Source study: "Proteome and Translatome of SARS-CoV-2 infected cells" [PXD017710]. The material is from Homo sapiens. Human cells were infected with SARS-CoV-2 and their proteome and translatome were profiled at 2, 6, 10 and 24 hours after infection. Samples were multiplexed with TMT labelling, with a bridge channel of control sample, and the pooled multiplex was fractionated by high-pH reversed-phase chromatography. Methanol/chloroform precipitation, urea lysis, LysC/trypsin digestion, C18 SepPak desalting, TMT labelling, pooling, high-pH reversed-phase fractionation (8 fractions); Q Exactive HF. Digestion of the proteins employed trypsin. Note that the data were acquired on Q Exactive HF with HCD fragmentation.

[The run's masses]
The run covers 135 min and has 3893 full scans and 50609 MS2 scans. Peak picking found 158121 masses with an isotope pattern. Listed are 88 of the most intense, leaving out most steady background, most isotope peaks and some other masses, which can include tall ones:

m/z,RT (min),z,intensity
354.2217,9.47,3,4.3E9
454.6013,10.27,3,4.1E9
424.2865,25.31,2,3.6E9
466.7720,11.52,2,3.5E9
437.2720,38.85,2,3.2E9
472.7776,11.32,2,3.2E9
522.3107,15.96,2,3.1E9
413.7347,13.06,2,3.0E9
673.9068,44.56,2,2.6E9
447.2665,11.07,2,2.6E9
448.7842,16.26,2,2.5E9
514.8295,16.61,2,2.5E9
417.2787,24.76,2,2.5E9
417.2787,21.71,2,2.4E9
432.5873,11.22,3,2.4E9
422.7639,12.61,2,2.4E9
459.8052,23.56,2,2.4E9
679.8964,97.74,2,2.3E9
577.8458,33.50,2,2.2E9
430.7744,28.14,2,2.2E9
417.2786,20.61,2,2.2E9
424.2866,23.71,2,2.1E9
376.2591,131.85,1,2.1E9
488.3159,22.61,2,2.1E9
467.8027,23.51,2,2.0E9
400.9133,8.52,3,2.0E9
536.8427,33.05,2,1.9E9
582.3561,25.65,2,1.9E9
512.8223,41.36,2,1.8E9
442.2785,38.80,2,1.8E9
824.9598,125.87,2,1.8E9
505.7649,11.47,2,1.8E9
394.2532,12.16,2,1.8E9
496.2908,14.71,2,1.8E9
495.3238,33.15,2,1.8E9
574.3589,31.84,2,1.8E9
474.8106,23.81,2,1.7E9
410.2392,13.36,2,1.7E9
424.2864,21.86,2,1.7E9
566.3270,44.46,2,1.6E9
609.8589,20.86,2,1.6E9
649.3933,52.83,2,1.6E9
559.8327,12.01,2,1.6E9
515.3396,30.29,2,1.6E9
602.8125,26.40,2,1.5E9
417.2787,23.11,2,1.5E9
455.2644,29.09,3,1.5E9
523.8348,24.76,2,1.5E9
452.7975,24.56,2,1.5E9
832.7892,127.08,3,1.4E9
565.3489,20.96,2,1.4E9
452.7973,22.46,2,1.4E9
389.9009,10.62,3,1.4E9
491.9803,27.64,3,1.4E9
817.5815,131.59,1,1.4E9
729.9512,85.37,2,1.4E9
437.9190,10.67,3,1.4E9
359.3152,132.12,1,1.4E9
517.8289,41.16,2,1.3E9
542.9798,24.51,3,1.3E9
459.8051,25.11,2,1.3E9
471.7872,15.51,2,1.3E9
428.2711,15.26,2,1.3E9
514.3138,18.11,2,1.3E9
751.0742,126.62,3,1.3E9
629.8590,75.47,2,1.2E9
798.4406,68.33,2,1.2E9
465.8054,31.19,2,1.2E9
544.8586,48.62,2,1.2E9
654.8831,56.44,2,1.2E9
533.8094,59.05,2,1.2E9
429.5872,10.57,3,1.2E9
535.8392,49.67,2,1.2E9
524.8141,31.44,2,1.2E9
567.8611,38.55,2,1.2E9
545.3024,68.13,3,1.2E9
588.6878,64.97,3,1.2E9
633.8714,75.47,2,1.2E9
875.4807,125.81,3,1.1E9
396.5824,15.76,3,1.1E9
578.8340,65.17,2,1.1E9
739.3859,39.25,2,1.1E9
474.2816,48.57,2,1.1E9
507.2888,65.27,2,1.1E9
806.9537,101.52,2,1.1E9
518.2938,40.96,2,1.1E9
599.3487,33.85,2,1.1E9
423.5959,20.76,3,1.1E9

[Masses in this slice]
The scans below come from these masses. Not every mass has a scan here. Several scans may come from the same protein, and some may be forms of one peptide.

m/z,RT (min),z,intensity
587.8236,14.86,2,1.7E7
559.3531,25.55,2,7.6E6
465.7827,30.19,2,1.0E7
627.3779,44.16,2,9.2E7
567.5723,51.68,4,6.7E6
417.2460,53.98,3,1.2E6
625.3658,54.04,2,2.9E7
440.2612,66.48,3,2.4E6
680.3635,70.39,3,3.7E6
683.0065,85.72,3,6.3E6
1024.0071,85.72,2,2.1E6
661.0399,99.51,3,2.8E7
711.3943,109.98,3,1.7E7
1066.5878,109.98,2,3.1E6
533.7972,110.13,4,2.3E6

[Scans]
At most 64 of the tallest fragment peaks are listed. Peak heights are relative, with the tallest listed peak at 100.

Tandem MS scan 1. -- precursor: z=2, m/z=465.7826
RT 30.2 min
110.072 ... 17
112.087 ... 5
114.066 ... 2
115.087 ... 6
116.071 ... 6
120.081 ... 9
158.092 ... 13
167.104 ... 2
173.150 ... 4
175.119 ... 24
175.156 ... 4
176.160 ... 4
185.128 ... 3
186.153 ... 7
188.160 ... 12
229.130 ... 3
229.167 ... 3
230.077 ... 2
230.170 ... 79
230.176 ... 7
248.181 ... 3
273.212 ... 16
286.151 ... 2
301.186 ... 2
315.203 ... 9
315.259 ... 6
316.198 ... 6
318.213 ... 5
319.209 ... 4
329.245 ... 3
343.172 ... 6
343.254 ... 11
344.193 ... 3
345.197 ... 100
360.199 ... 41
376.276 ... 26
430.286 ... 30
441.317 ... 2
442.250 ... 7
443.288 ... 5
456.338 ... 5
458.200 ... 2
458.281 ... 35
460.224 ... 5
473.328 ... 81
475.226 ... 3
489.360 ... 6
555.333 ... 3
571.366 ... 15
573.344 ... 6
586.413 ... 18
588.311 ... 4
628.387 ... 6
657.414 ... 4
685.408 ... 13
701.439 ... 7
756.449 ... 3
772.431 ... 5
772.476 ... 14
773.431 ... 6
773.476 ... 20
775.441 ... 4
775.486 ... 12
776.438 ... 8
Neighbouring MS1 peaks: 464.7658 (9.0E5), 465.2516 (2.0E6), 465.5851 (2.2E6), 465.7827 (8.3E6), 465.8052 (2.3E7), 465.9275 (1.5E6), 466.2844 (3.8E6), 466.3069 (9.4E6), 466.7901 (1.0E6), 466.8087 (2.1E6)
Interpreted peaks: 175.119 [y1 +R] | 360.199 [y4 +GGA] | 475.226 [y5 +D] | 588.311 [y6 +L] | 343.254 [b1 +(tmt)-L] | 456.338 [b2 +L] | 571.366 [b3 +D] | 628.387 [b4 +G] | 685.408 [b5 +G] | 756.449 [b6 +A] | 158.092 [y1-NH3] | 229.130 [y2-NH3] | 286.151 [y3-NH3] | 343.172 [y4-NH3] | 458.200 [y5-NH3] | 315.259 [a1] | 657.414 [a5] | 230.077 [int. DGG] | 112.087 [immonium R-NH3] | 230.170 [intact tag]
Shortlist:
- (tmt)-LLDGGAR (prob. 0.99)
Source protein: Titin (TTN, Q8WZ42) (or a close relative)

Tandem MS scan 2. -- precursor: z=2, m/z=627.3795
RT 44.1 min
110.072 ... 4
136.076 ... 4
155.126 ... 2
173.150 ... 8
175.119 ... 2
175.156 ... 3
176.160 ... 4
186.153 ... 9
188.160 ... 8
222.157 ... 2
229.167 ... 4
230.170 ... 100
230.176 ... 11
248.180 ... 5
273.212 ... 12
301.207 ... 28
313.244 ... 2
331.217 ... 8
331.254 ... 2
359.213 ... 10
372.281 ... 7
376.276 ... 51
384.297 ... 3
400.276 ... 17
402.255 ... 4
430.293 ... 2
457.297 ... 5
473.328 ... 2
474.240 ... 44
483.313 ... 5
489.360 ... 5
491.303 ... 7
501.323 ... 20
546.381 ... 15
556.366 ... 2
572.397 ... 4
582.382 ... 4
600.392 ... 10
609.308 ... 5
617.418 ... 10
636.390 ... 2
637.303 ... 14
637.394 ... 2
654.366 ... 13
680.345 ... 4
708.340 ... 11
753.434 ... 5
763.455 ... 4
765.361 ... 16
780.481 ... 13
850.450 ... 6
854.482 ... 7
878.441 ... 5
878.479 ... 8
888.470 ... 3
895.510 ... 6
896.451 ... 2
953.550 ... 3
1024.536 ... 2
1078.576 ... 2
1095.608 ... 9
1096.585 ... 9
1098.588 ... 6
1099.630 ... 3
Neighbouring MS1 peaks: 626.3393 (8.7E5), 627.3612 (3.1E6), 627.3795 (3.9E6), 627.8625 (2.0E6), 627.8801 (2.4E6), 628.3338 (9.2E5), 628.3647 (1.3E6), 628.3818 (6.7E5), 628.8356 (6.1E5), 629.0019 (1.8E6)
Interpreted peaks: 376.276 [y1 +K(tmt)] | 491.303 [y2 +D] | 654.366 [y3 +Y] | 753.434 [y4 +V] | 854.482 [y5 +T] | 953.550 [y6 +V] | 301.207 [b1 +(tmt)-A] | 400.276 [b2 +V] | 501.323 [b3 +T] | 600.392 [b4 +V] | 763.455 [b5 +Y] | 878.479 [b6 +D] | 483.313 [b3-H2O] | 582.382 [b4-H2O] | 273.212 [a1] | 372.281 [a2] | 473.328 [a3] | 572.397 [a4] | 136.076 [immonium Y] | 230.170 [intact tag]
Shortlist:
- (tmt)-AVTVYDK(tmt) (prob. 0.99)
Source protein: Chitobiosyldiphosphodolichol beta-mannosyltransferase (ALG1, Q9BT22) (or a close relative)

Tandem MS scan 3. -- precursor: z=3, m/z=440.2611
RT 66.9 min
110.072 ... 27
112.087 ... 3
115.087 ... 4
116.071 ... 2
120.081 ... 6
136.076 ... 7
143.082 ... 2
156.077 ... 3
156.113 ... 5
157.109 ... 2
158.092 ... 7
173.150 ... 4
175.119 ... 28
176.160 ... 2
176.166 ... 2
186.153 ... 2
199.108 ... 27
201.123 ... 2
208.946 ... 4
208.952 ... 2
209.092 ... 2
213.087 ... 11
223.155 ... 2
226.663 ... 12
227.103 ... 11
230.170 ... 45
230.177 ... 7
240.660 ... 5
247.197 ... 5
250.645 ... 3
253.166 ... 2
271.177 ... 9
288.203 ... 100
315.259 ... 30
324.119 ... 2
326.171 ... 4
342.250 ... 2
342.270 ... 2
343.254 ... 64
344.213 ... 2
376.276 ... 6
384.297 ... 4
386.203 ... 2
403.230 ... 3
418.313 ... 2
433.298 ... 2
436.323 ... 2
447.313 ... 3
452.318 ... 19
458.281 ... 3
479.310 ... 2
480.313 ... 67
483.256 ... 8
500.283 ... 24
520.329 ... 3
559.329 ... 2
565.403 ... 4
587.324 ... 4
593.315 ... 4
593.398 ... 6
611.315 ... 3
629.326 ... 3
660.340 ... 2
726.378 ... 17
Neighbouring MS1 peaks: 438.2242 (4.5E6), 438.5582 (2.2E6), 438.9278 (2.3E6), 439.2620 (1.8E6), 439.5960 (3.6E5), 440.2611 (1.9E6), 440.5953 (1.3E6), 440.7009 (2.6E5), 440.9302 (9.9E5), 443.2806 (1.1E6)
Interpreted peaks: 175.119 [y1 +R] | 288.203 [y2 +L] | 403.230 [y3 +D] | 500.283 [y4 +P] | 250.645 [y4^2+] | 629.326 [y5 +E] | 726.378 [y6 +P] | 343.254 [b1 +(tmt)-I] | 480.313 [b2 +H] | 240.660 [b2^2+] | 593.398 [b3 +I] | 157.109 [y1-H2O] | 158.092 [y1-NH3] | 271.177 [y2-NH3] | 386.203 [y3-NH3] | 483.256 [y4-NH3] | 611.315 [y5-H2O] | 315.259 [a1] | 452.318 [a2] | 565.403 [a3] | 199.108 [int. PE-CO] | 209.092 [int. PE-H2O] | 213.087 [int. PD] | 227.103 [int. PE] | 326.171 [int. PDL] | 110.072 [immonium H] | 112.087 [immonium R-NH3] | 230.170 [intact tag]
Shortlist:
- (tmt)-IHIPEPDLR (prob. 0.99)
Source protein: Forkhead box protein K1 (FOXK1, P85037)

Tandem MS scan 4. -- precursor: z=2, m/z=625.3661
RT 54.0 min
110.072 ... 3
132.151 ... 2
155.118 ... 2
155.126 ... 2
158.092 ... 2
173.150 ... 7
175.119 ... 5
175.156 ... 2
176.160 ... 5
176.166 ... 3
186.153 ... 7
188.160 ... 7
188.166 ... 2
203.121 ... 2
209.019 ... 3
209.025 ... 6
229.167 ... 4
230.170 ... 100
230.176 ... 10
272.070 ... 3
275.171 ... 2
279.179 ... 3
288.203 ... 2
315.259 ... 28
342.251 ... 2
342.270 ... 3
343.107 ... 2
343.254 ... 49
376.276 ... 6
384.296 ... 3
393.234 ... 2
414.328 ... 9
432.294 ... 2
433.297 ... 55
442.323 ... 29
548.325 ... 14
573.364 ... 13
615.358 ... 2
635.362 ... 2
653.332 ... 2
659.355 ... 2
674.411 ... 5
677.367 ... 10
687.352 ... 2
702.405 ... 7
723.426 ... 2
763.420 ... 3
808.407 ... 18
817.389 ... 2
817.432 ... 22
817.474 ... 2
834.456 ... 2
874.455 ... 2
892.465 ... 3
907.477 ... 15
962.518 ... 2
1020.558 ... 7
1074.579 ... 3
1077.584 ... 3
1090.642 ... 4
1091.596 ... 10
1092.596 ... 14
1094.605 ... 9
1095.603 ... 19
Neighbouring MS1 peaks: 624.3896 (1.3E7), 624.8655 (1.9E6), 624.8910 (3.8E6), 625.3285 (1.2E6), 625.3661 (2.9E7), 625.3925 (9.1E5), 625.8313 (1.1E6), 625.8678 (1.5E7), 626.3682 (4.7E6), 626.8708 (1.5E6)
Interpreted peaks: 376.276 [y1 +K(tmt)] | 433.297 [y2 +G] | 548.325 [y3 +D] | 677.367 [y4 +E] | 808.407 [y5 +M] | 907.477 [y6 +V] | 343.254 [b1 +(tmt)-L] | 442.323 [b2 +V] | 573.364 [b3 +M] | 702.405 [b4 +E] | 817.432 [b5 +D] | 874.455 [b6 +G] | 659.355 [y4-H2O] | 315.259 [a1] | 414.328 [a2] | 674.411 [a4] | 230.170 [intact tag]
Shortlist:
- (tmt)-LVMEDGK(tmt) (prob. 0.99)
Source protein: Glutamine--tRNA ligase (QARS1, P47897)

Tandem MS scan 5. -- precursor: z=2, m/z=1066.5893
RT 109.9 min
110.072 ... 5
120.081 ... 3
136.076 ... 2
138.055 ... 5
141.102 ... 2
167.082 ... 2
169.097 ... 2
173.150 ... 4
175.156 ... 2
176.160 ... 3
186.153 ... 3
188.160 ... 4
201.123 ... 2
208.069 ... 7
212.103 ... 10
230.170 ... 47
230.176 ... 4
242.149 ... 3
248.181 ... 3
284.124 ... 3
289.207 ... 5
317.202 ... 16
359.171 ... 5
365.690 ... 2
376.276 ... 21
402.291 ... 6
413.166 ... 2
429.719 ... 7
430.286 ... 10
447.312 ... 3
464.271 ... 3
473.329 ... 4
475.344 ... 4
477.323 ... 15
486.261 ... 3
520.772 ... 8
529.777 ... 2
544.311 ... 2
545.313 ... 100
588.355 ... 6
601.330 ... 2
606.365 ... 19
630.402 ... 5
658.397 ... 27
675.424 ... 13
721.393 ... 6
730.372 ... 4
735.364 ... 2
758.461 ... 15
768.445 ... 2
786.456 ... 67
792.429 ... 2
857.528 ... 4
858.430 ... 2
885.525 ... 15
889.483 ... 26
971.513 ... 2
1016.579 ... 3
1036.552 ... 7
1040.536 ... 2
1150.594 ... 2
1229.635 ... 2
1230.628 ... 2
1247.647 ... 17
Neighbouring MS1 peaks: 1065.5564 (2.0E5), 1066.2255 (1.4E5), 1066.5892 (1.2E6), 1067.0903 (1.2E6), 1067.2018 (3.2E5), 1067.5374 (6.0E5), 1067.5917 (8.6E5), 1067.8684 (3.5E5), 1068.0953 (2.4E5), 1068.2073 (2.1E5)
Interpreted peaks: 376.276 [y1 +K(tmt)] | 477.323 [y2 +T] | 606.365 [y3 +E] | 721.393 [y4 +D] | 792.429 [y5 +A] | 889.483 [y6 +P] | 1036.552 [y7 +F] | 1150.594 [y8 +N] | 1247.647 [y9 +P] | 317.202 [b1 +(tmt)-S] | 430.286 [b2 +L] | 545.313 [b3 +D] | 658.397 [b4 +I] | 786.456 [b5 +Q] | 885.525 [b6 +V] | 588.355 [y3-H2O] | 1229.635 [y9-H2O] | 1230.628 [y9-NH3] | 768.445 [b5-H2O] | 289.207 [a1] | 402.291 [a2] | 630.402 [a4] | 758.461 [a5] | 857.528 [a6] | 141.102 [int. PA-CO] | 169.097 [int. PA] | 212.103 [int. PN] | 242.149 [int. IQ] | 284.124 [int. PAD] | 359.171 [int. PNF] | 413.166 [int. PADE] | 120.081 [immonium F] | 230.170 [intact tag]
Shortlist:
- (tmt)-SLDIQVPNFPADETK(tmt) (prob. 0.99)
Source protein: Glutamine--tRNA ligase (QARS1, P47897)

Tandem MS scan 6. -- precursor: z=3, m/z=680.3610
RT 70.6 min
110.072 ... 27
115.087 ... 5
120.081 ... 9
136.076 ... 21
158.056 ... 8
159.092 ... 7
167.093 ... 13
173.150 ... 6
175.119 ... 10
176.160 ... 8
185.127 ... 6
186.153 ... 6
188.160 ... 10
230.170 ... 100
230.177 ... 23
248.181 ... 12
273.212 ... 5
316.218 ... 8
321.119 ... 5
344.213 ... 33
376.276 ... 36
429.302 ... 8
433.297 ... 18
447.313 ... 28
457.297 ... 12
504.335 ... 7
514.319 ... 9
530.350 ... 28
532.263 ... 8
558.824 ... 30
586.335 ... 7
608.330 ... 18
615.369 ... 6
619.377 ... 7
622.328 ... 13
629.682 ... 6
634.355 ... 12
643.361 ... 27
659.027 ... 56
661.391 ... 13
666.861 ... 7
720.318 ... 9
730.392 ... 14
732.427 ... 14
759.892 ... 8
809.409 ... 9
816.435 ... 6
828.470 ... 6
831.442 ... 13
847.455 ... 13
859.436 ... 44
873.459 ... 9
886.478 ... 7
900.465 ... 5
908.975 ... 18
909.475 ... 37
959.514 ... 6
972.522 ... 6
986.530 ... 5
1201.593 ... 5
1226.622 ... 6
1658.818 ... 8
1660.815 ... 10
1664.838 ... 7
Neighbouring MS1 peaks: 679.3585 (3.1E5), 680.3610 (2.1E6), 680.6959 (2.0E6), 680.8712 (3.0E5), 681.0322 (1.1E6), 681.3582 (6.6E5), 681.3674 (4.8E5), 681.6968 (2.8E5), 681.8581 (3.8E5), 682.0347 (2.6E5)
Interpreted peaks: 376.276 [y1 +K(tmt)] | 447.313 [y2 +A] | 344.213 [b1 +(tmt)-N] | 457.297 [b2 +L] | 514.319 [b3 +G] | 643.361 [b4 +E] | 730.392 [b5 +S] | 859.436 [b6 +E] | 972.522 [b7 +I] | 622.328 [b9^2+ +RD] | 530.350 [y3-CH4SO] | 661.391 [y4-CH4SO] | 732.427 [y5-CH4SO] | 847.455 [y6-CH4SO] | 1226.622 [b9-NH3] | 316.218 [a1] | 429.302 [a2] | 615.369 [a4] | 831.442 [a6] | 659.027 [precursor-CH4SO^3+] | 230.170 [intact tag]
Shortlist:
- (tmt)-NLGESEIRDAMM(ox)AK(tmt) (prob. 0.50)
- (tmt)-NLGESEIRDAM(ox)MAK(tmt) (prob. 0.45)
The peaks do not settle the modification site.
Source protein: 26S proteasome non-ATPase regulatory subunit 6 (PSMD6, Q15008)

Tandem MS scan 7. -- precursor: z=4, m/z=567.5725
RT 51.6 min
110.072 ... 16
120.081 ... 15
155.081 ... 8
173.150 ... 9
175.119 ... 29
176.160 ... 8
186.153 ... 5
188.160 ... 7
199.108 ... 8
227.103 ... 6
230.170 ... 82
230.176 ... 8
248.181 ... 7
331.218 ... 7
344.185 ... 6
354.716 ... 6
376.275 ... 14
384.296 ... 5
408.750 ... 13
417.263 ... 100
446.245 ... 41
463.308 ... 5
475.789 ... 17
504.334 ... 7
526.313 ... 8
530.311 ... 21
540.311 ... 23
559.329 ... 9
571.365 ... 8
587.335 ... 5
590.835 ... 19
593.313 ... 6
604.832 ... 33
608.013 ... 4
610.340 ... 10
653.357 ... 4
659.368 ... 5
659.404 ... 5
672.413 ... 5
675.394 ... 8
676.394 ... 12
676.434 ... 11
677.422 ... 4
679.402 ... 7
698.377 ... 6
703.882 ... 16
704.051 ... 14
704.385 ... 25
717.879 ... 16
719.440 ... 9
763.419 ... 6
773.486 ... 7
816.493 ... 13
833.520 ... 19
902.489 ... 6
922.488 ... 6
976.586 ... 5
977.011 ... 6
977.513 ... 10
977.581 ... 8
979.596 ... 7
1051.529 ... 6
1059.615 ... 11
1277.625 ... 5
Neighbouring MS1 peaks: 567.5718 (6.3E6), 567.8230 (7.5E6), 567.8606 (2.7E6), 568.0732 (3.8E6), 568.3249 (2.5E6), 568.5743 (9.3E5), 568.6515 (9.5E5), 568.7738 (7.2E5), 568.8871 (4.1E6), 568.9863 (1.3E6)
Interpreted peaks: 175.119 [y1 +R] | 833.520 [y5] | 417.263 [y5^2+] | 1059.615 [y7 +PE] | 530.311 [y7^2+] | 608.013 [y11^3+] | 331.218 [b1 +(tmt)-T] | 446.245 [b2 +D] | 593.313 [b3 +F] | 475.789 [b4^2+ +K(tmt)] | 540.311 [b5^2+ +E] | 604.832 [b6^2+ +E] | 653.357 [b7^2+ +P] | 717.879 [b8^2+ +E] | 719.440 [y4-NH3] | 816.493 [y5-NH3] | 408.750 [y5-NH3^2+] | 155.081 [int. PG] | 199.108 [int. EP-CO] | 227.103 [int. EP] | 659.404 [int. PGFK(tmt)] | 763.419 [int. FK(tmt)EE] | 120.081 [immonium F] | 230.170 [intact tag]
Shortlist:
- (tmt)-TDFK(tmt)EEPEPGFK(tmt)R (prob. 0.99)
Source protein: Glutamine--tRNA ligase (QARS1, P47897)

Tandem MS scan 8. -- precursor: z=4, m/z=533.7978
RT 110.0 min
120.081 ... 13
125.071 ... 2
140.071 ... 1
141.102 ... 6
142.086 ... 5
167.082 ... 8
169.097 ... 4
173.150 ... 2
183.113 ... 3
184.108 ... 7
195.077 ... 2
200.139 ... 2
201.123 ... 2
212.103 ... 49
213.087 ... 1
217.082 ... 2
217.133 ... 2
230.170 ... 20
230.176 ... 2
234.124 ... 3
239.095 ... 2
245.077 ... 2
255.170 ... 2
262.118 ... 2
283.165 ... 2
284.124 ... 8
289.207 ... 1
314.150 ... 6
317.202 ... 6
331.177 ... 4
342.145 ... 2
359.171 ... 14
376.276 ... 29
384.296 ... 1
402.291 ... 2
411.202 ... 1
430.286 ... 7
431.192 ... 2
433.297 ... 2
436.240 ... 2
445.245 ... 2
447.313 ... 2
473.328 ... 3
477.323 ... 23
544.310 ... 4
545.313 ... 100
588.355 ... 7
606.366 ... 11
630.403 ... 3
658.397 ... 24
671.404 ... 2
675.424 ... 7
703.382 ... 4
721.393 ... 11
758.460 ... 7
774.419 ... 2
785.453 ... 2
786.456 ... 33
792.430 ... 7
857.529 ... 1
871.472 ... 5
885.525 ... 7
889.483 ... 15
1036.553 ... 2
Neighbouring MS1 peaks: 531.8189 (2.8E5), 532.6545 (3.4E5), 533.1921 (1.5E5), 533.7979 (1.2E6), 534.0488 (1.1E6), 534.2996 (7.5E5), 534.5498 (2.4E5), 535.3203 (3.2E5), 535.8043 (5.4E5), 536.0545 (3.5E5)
The same neutral mass as scan 5, at another charge and at about the same time. Shared peaks include scan 5's b6, y1, y2, y3, y4, y5, y6 and y7.
Interpreted peaks: 376.276 [y1 +K(tmt)] | 477.323 [y2 +T] | 606.366 [y3 +E] | 721.393 [y4 +D] | 792.430 [y5 +A] | 889.483 [y6 +P] | 445.245 [y6^2+] | 1036.553 [y7 +F] | 317.202 [b1 +(tmt)-S] | 430.286 [b2 +L] | 545.313 [b3 +D] | 658.397 [b4 +I] | 786.456 [b5 +Q] | 885.525 [b6 +V] | 588.355 [y3-H2O] | 703.382 [y4-H2O] | 774.419 [y5-H2O] | 871.472 [y6-H2O] | 436.240 [y6-H2O^2+] | 289.207 [a1] | 402.291 [a2] | 630.403 [a4] | 758.460 [a5] | 857.529 [a6] | 141.102 [int. PA-CO] | 169.097 [int. PA] | 184.108 [int. PN-CO] | 212.103 [int. PN] | 217.082 [int. DE-CO] | 234.124 [int. NF-CO] | 245.077 [int. DE] | 262.118 [int. NF] | 284.124 [int. PAD] | 359.171 [int. PNF] | 431.192 [int. FPAD] | 120.081 [immonium F] | 230.170 [intact tag]
Shortlist:
- (tmt)-SLDIQVPNFPADETK(tmt) (prob. 0.99)
Source protein: Glutamine--tRNA ligase (QARS1, P47897)

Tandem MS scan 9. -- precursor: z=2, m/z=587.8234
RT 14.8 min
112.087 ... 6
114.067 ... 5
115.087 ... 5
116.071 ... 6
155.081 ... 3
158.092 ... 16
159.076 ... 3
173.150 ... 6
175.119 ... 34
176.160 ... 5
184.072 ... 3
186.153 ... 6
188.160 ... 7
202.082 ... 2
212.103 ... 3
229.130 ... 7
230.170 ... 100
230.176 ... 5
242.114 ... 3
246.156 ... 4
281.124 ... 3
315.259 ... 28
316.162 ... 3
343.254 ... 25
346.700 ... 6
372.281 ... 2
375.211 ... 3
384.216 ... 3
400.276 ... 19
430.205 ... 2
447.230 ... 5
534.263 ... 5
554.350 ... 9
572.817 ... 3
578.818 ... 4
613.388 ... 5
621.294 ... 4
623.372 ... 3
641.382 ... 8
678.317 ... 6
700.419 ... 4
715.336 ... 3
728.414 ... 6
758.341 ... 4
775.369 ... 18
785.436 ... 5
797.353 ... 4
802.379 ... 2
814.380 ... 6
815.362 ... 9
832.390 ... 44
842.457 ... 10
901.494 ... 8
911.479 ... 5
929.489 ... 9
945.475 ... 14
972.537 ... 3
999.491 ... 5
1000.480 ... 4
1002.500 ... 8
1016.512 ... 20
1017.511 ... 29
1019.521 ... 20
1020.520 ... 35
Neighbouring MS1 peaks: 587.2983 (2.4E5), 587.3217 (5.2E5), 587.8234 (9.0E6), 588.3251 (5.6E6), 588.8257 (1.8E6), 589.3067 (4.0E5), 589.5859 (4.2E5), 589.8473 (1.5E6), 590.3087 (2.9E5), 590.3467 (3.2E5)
Interpreted peaks: 175.119 [y1 +R] | 246.156 [y2 +A] | 447.230 [y5 +GGS] | 534.263 [y6 +S] | 621.294 [y7 +S] | 678.317 [y8 +G] | 775.369 [y9 +P] | 832.390 [y10 +G] | 343.254 [b1 +(tmt)-L] | 400.276 [b2 +G] | 554.350 [b4 +PG] | 641.382 [b5 +S] | 728.414 [b6 +S] | 785.436 [b7 +G] | 842.457 [b8 +G] | 929.489 [b9 +S] | 158.092 [y1-NH3] | 229.130 [y2-NH3] | 316.162 [y3-NH3] | 430.205 [y5-NH3] | 758.341 [y9-NH3] | 814.380 [y10-H2O] | 815.362 [y10-NH3] | 623.372 [b5-H2O] | 911.479 [b9-H2O] | 315.259 [a1] | 372.281 [a2] | 613.388 [a5] | 700.419 [a6] | 901.494 [a9] | 578.818 [precursor-H2O^2+] | 155.081 [int. GP] | 159.076 [int. SA] | 184.072 [int. SGG-H2O] | 202.082 [int. SGG] | 212.103 [int. GPG] | 242.114 [int. PGS] | 112.087 [immonium R-NH3] | 230.170 [intact tag]
Shortlist:
- (tmt)-LGPGSSGGSAR (prob. 0.99)
Source protein: Transmembrane protein 11, mitochondrial (TMEM11, P17152)

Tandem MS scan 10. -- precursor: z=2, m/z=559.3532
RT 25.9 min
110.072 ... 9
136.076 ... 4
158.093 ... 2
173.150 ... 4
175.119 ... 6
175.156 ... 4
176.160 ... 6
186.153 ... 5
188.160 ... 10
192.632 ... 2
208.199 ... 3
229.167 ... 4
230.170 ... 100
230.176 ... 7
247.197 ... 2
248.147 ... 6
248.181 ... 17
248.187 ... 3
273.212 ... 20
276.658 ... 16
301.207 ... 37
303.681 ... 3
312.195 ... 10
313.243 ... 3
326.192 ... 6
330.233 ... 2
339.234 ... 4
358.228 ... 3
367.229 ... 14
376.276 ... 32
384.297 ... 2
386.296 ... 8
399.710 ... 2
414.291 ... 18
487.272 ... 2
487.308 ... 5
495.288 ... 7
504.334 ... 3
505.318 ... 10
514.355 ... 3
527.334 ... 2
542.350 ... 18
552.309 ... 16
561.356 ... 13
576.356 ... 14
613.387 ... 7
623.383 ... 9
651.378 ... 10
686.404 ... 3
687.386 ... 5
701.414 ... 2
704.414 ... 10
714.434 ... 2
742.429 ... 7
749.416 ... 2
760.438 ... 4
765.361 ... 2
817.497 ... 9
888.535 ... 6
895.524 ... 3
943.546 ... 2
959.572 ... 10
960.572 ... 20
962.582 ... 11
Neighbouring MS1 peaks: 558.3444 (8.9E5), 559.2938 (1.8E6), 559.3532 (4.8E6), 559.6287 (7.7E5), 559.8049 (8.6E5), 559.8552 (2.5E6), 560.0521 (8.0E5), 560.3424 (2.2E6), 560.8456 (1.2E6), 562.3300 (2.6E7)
Interpreted peaks: 376.276 [y1 +K(tmt)] | 505.318 [y2 +E] | 576.356 [y3 +A] | 704.414 [y5 +GA] | 817.497 [y6 +L] | 301.207 [b1 +(tmt)-A] | 414.291 [b2 +L] | 542.350 [b4 +GA] | 613.387 [b5 +A] | 742.429 [b6 +E] | 487.308 [y2-H2O] | 686.404 [y5-H2O] | 687.386 [y5-NH3] | 273.212 [a1] | 386.296 [a2] | 514.355 [a4] | 714.434 [a6] | 230.170 [intact tag]
Shortlist:
- (tmt)-ALGAAEK(tmt) (prob. 0.98)
Source protein: TNFAIP3-interacting protein 1 (TNIP1, Q15025) (or a close relative)

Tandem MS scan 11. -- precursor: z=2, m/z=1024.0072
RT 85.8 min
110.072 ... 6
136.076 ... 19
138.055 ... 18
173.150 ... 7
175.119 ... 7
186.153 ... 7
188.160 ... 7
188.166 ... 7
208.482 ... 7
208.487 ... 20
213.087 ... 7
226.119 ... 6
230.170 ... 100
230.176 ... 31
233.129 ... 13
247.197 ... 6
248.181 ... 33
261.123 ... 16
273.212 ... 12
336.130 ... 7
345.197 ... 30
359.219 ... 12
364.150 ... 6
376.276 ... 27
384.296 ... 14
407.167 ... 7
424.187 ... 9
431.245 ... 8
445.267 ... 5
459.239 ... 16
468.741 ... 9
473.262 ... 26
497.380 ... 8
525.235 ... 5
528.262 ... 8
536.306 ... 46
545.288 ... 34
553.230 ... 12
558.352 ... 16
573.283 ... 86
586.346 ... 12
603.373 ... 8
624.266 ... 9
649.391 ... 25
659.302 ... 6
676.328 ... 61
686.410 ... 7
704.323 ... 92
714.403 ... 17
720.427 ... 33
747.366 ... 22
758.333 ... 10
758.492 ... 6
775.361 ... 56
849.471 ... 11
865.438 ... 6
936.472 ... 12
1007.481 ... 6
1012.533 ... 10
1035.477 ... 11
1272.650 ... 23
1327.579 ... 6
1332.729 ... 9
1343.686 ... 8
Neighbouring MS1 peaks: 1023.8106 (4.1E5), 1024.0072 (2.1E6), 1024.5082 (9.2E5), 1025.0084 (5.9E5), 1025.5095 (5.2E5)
Interpreted peaks: 376.276 [y1 +K(tmt)] | 536.306 [y2 +C(cam)] | 649.391 [y3 +L] | 720.427 [y4 +A] | 849.471 [y5 +E] | 1012.533 [y6 +Y] | 1272.650 [y8 +PY] | 1343.686 [y9 +A] | 345.197 [b1 +(tmt)-D] | 459.239 [b2 +N] | 573.283 [b3 +N] | 704.323 [b4 +M] | 775.361 [b5 +A] | 1035.477 [b7 +PY] | 1327.579 [b9 +YE] | 758.333 [b5-NH3] | 431.245 [a2] | 545.288 [a3] | 676.328 [a4] | 747.366 [a5] | 1007.481 [a7] | 233.129 [int. PY-CO] | 261.123 [int. PY] | 364.150 [int. YEA] | 424.187 [int. PYY] | 553.230 [int. PYYE] | 624.266 [int. PYYEA] | 136.076 [immonium Y] | 230.170 [intact tag]
Shortlist:
- (tmt)-DNNMAPYYEALC(cam)K(tmt) (prob. 0.99)
Source protein: 26S proteasome non-ATPase regulatory subunit 6 (PSMD6, Q15008)

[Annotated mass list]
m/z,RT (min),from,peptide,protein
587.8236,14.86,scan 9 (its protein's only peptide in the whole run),(tmt)-LGPGSSGGSAR,TMEM11 (rests on one peptide)
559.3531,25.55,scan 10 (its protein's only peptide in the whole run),(tmt)-ALGAAEK(tmt),TNIP1 (or a close relative) (rests on one peptide)
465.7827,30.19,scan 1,(tmt)-LLDGGAR,TTN (or a close relative)
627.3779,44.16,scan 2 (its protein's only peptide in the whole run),(tmt)-AVTVYDK(tmt),ALG1 (or a close relative) (rests on one peptide)
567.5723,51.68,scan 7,(tmt)-TDFK(tmt)EEPEPGFK(tmt)R,QARS1
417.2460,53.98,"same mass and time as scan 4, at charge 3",(tmt)-LVMEDGK(tmt),QARS1
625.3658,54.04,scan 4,(tmt)-LVMEDGK(tmt),QARS1
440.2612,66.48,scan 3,(tmt)-IHIPEPDLR,FOXK1
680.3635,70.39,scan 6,(tmt)-NLGESEIRDAMM(ox)AK(tmt) (site uncertain),PSMD6
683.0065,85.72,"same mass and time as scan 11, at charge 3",(tmt)-DNNMAPYYEALC(cam)K(tmt),PSMD6
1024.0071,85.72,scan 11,(tmt)-DNNMAPYYEALC(cam)K(tmt),PSMD6
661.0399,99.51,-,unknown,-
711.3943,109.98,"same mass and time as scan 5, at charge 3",(tmt)-SLDIQVPNFPADETK(tmt),QARS1
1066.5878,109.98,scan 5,(tmt)-SLDIQVPNFPADETK(tmt),QARS1
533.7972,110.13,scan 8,(tmt)-SLDIQVPNFPADETK(tmt),QARS1

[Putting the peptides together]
- Scans 4, 5, 7 and 8: 3 peptides of Glutamine--tRNA ligase (QARS1, P47897). These scans cover residues 406-412, 587-601 and 617-629 of its 775 residues.
- Scans 6 and 11: 2 peptides of 26S proteasome non-ATPase regulatory subunit 6 (PSMD6, Q15008). These scans cover residues 47-59 and 94-107 of its 389 residues.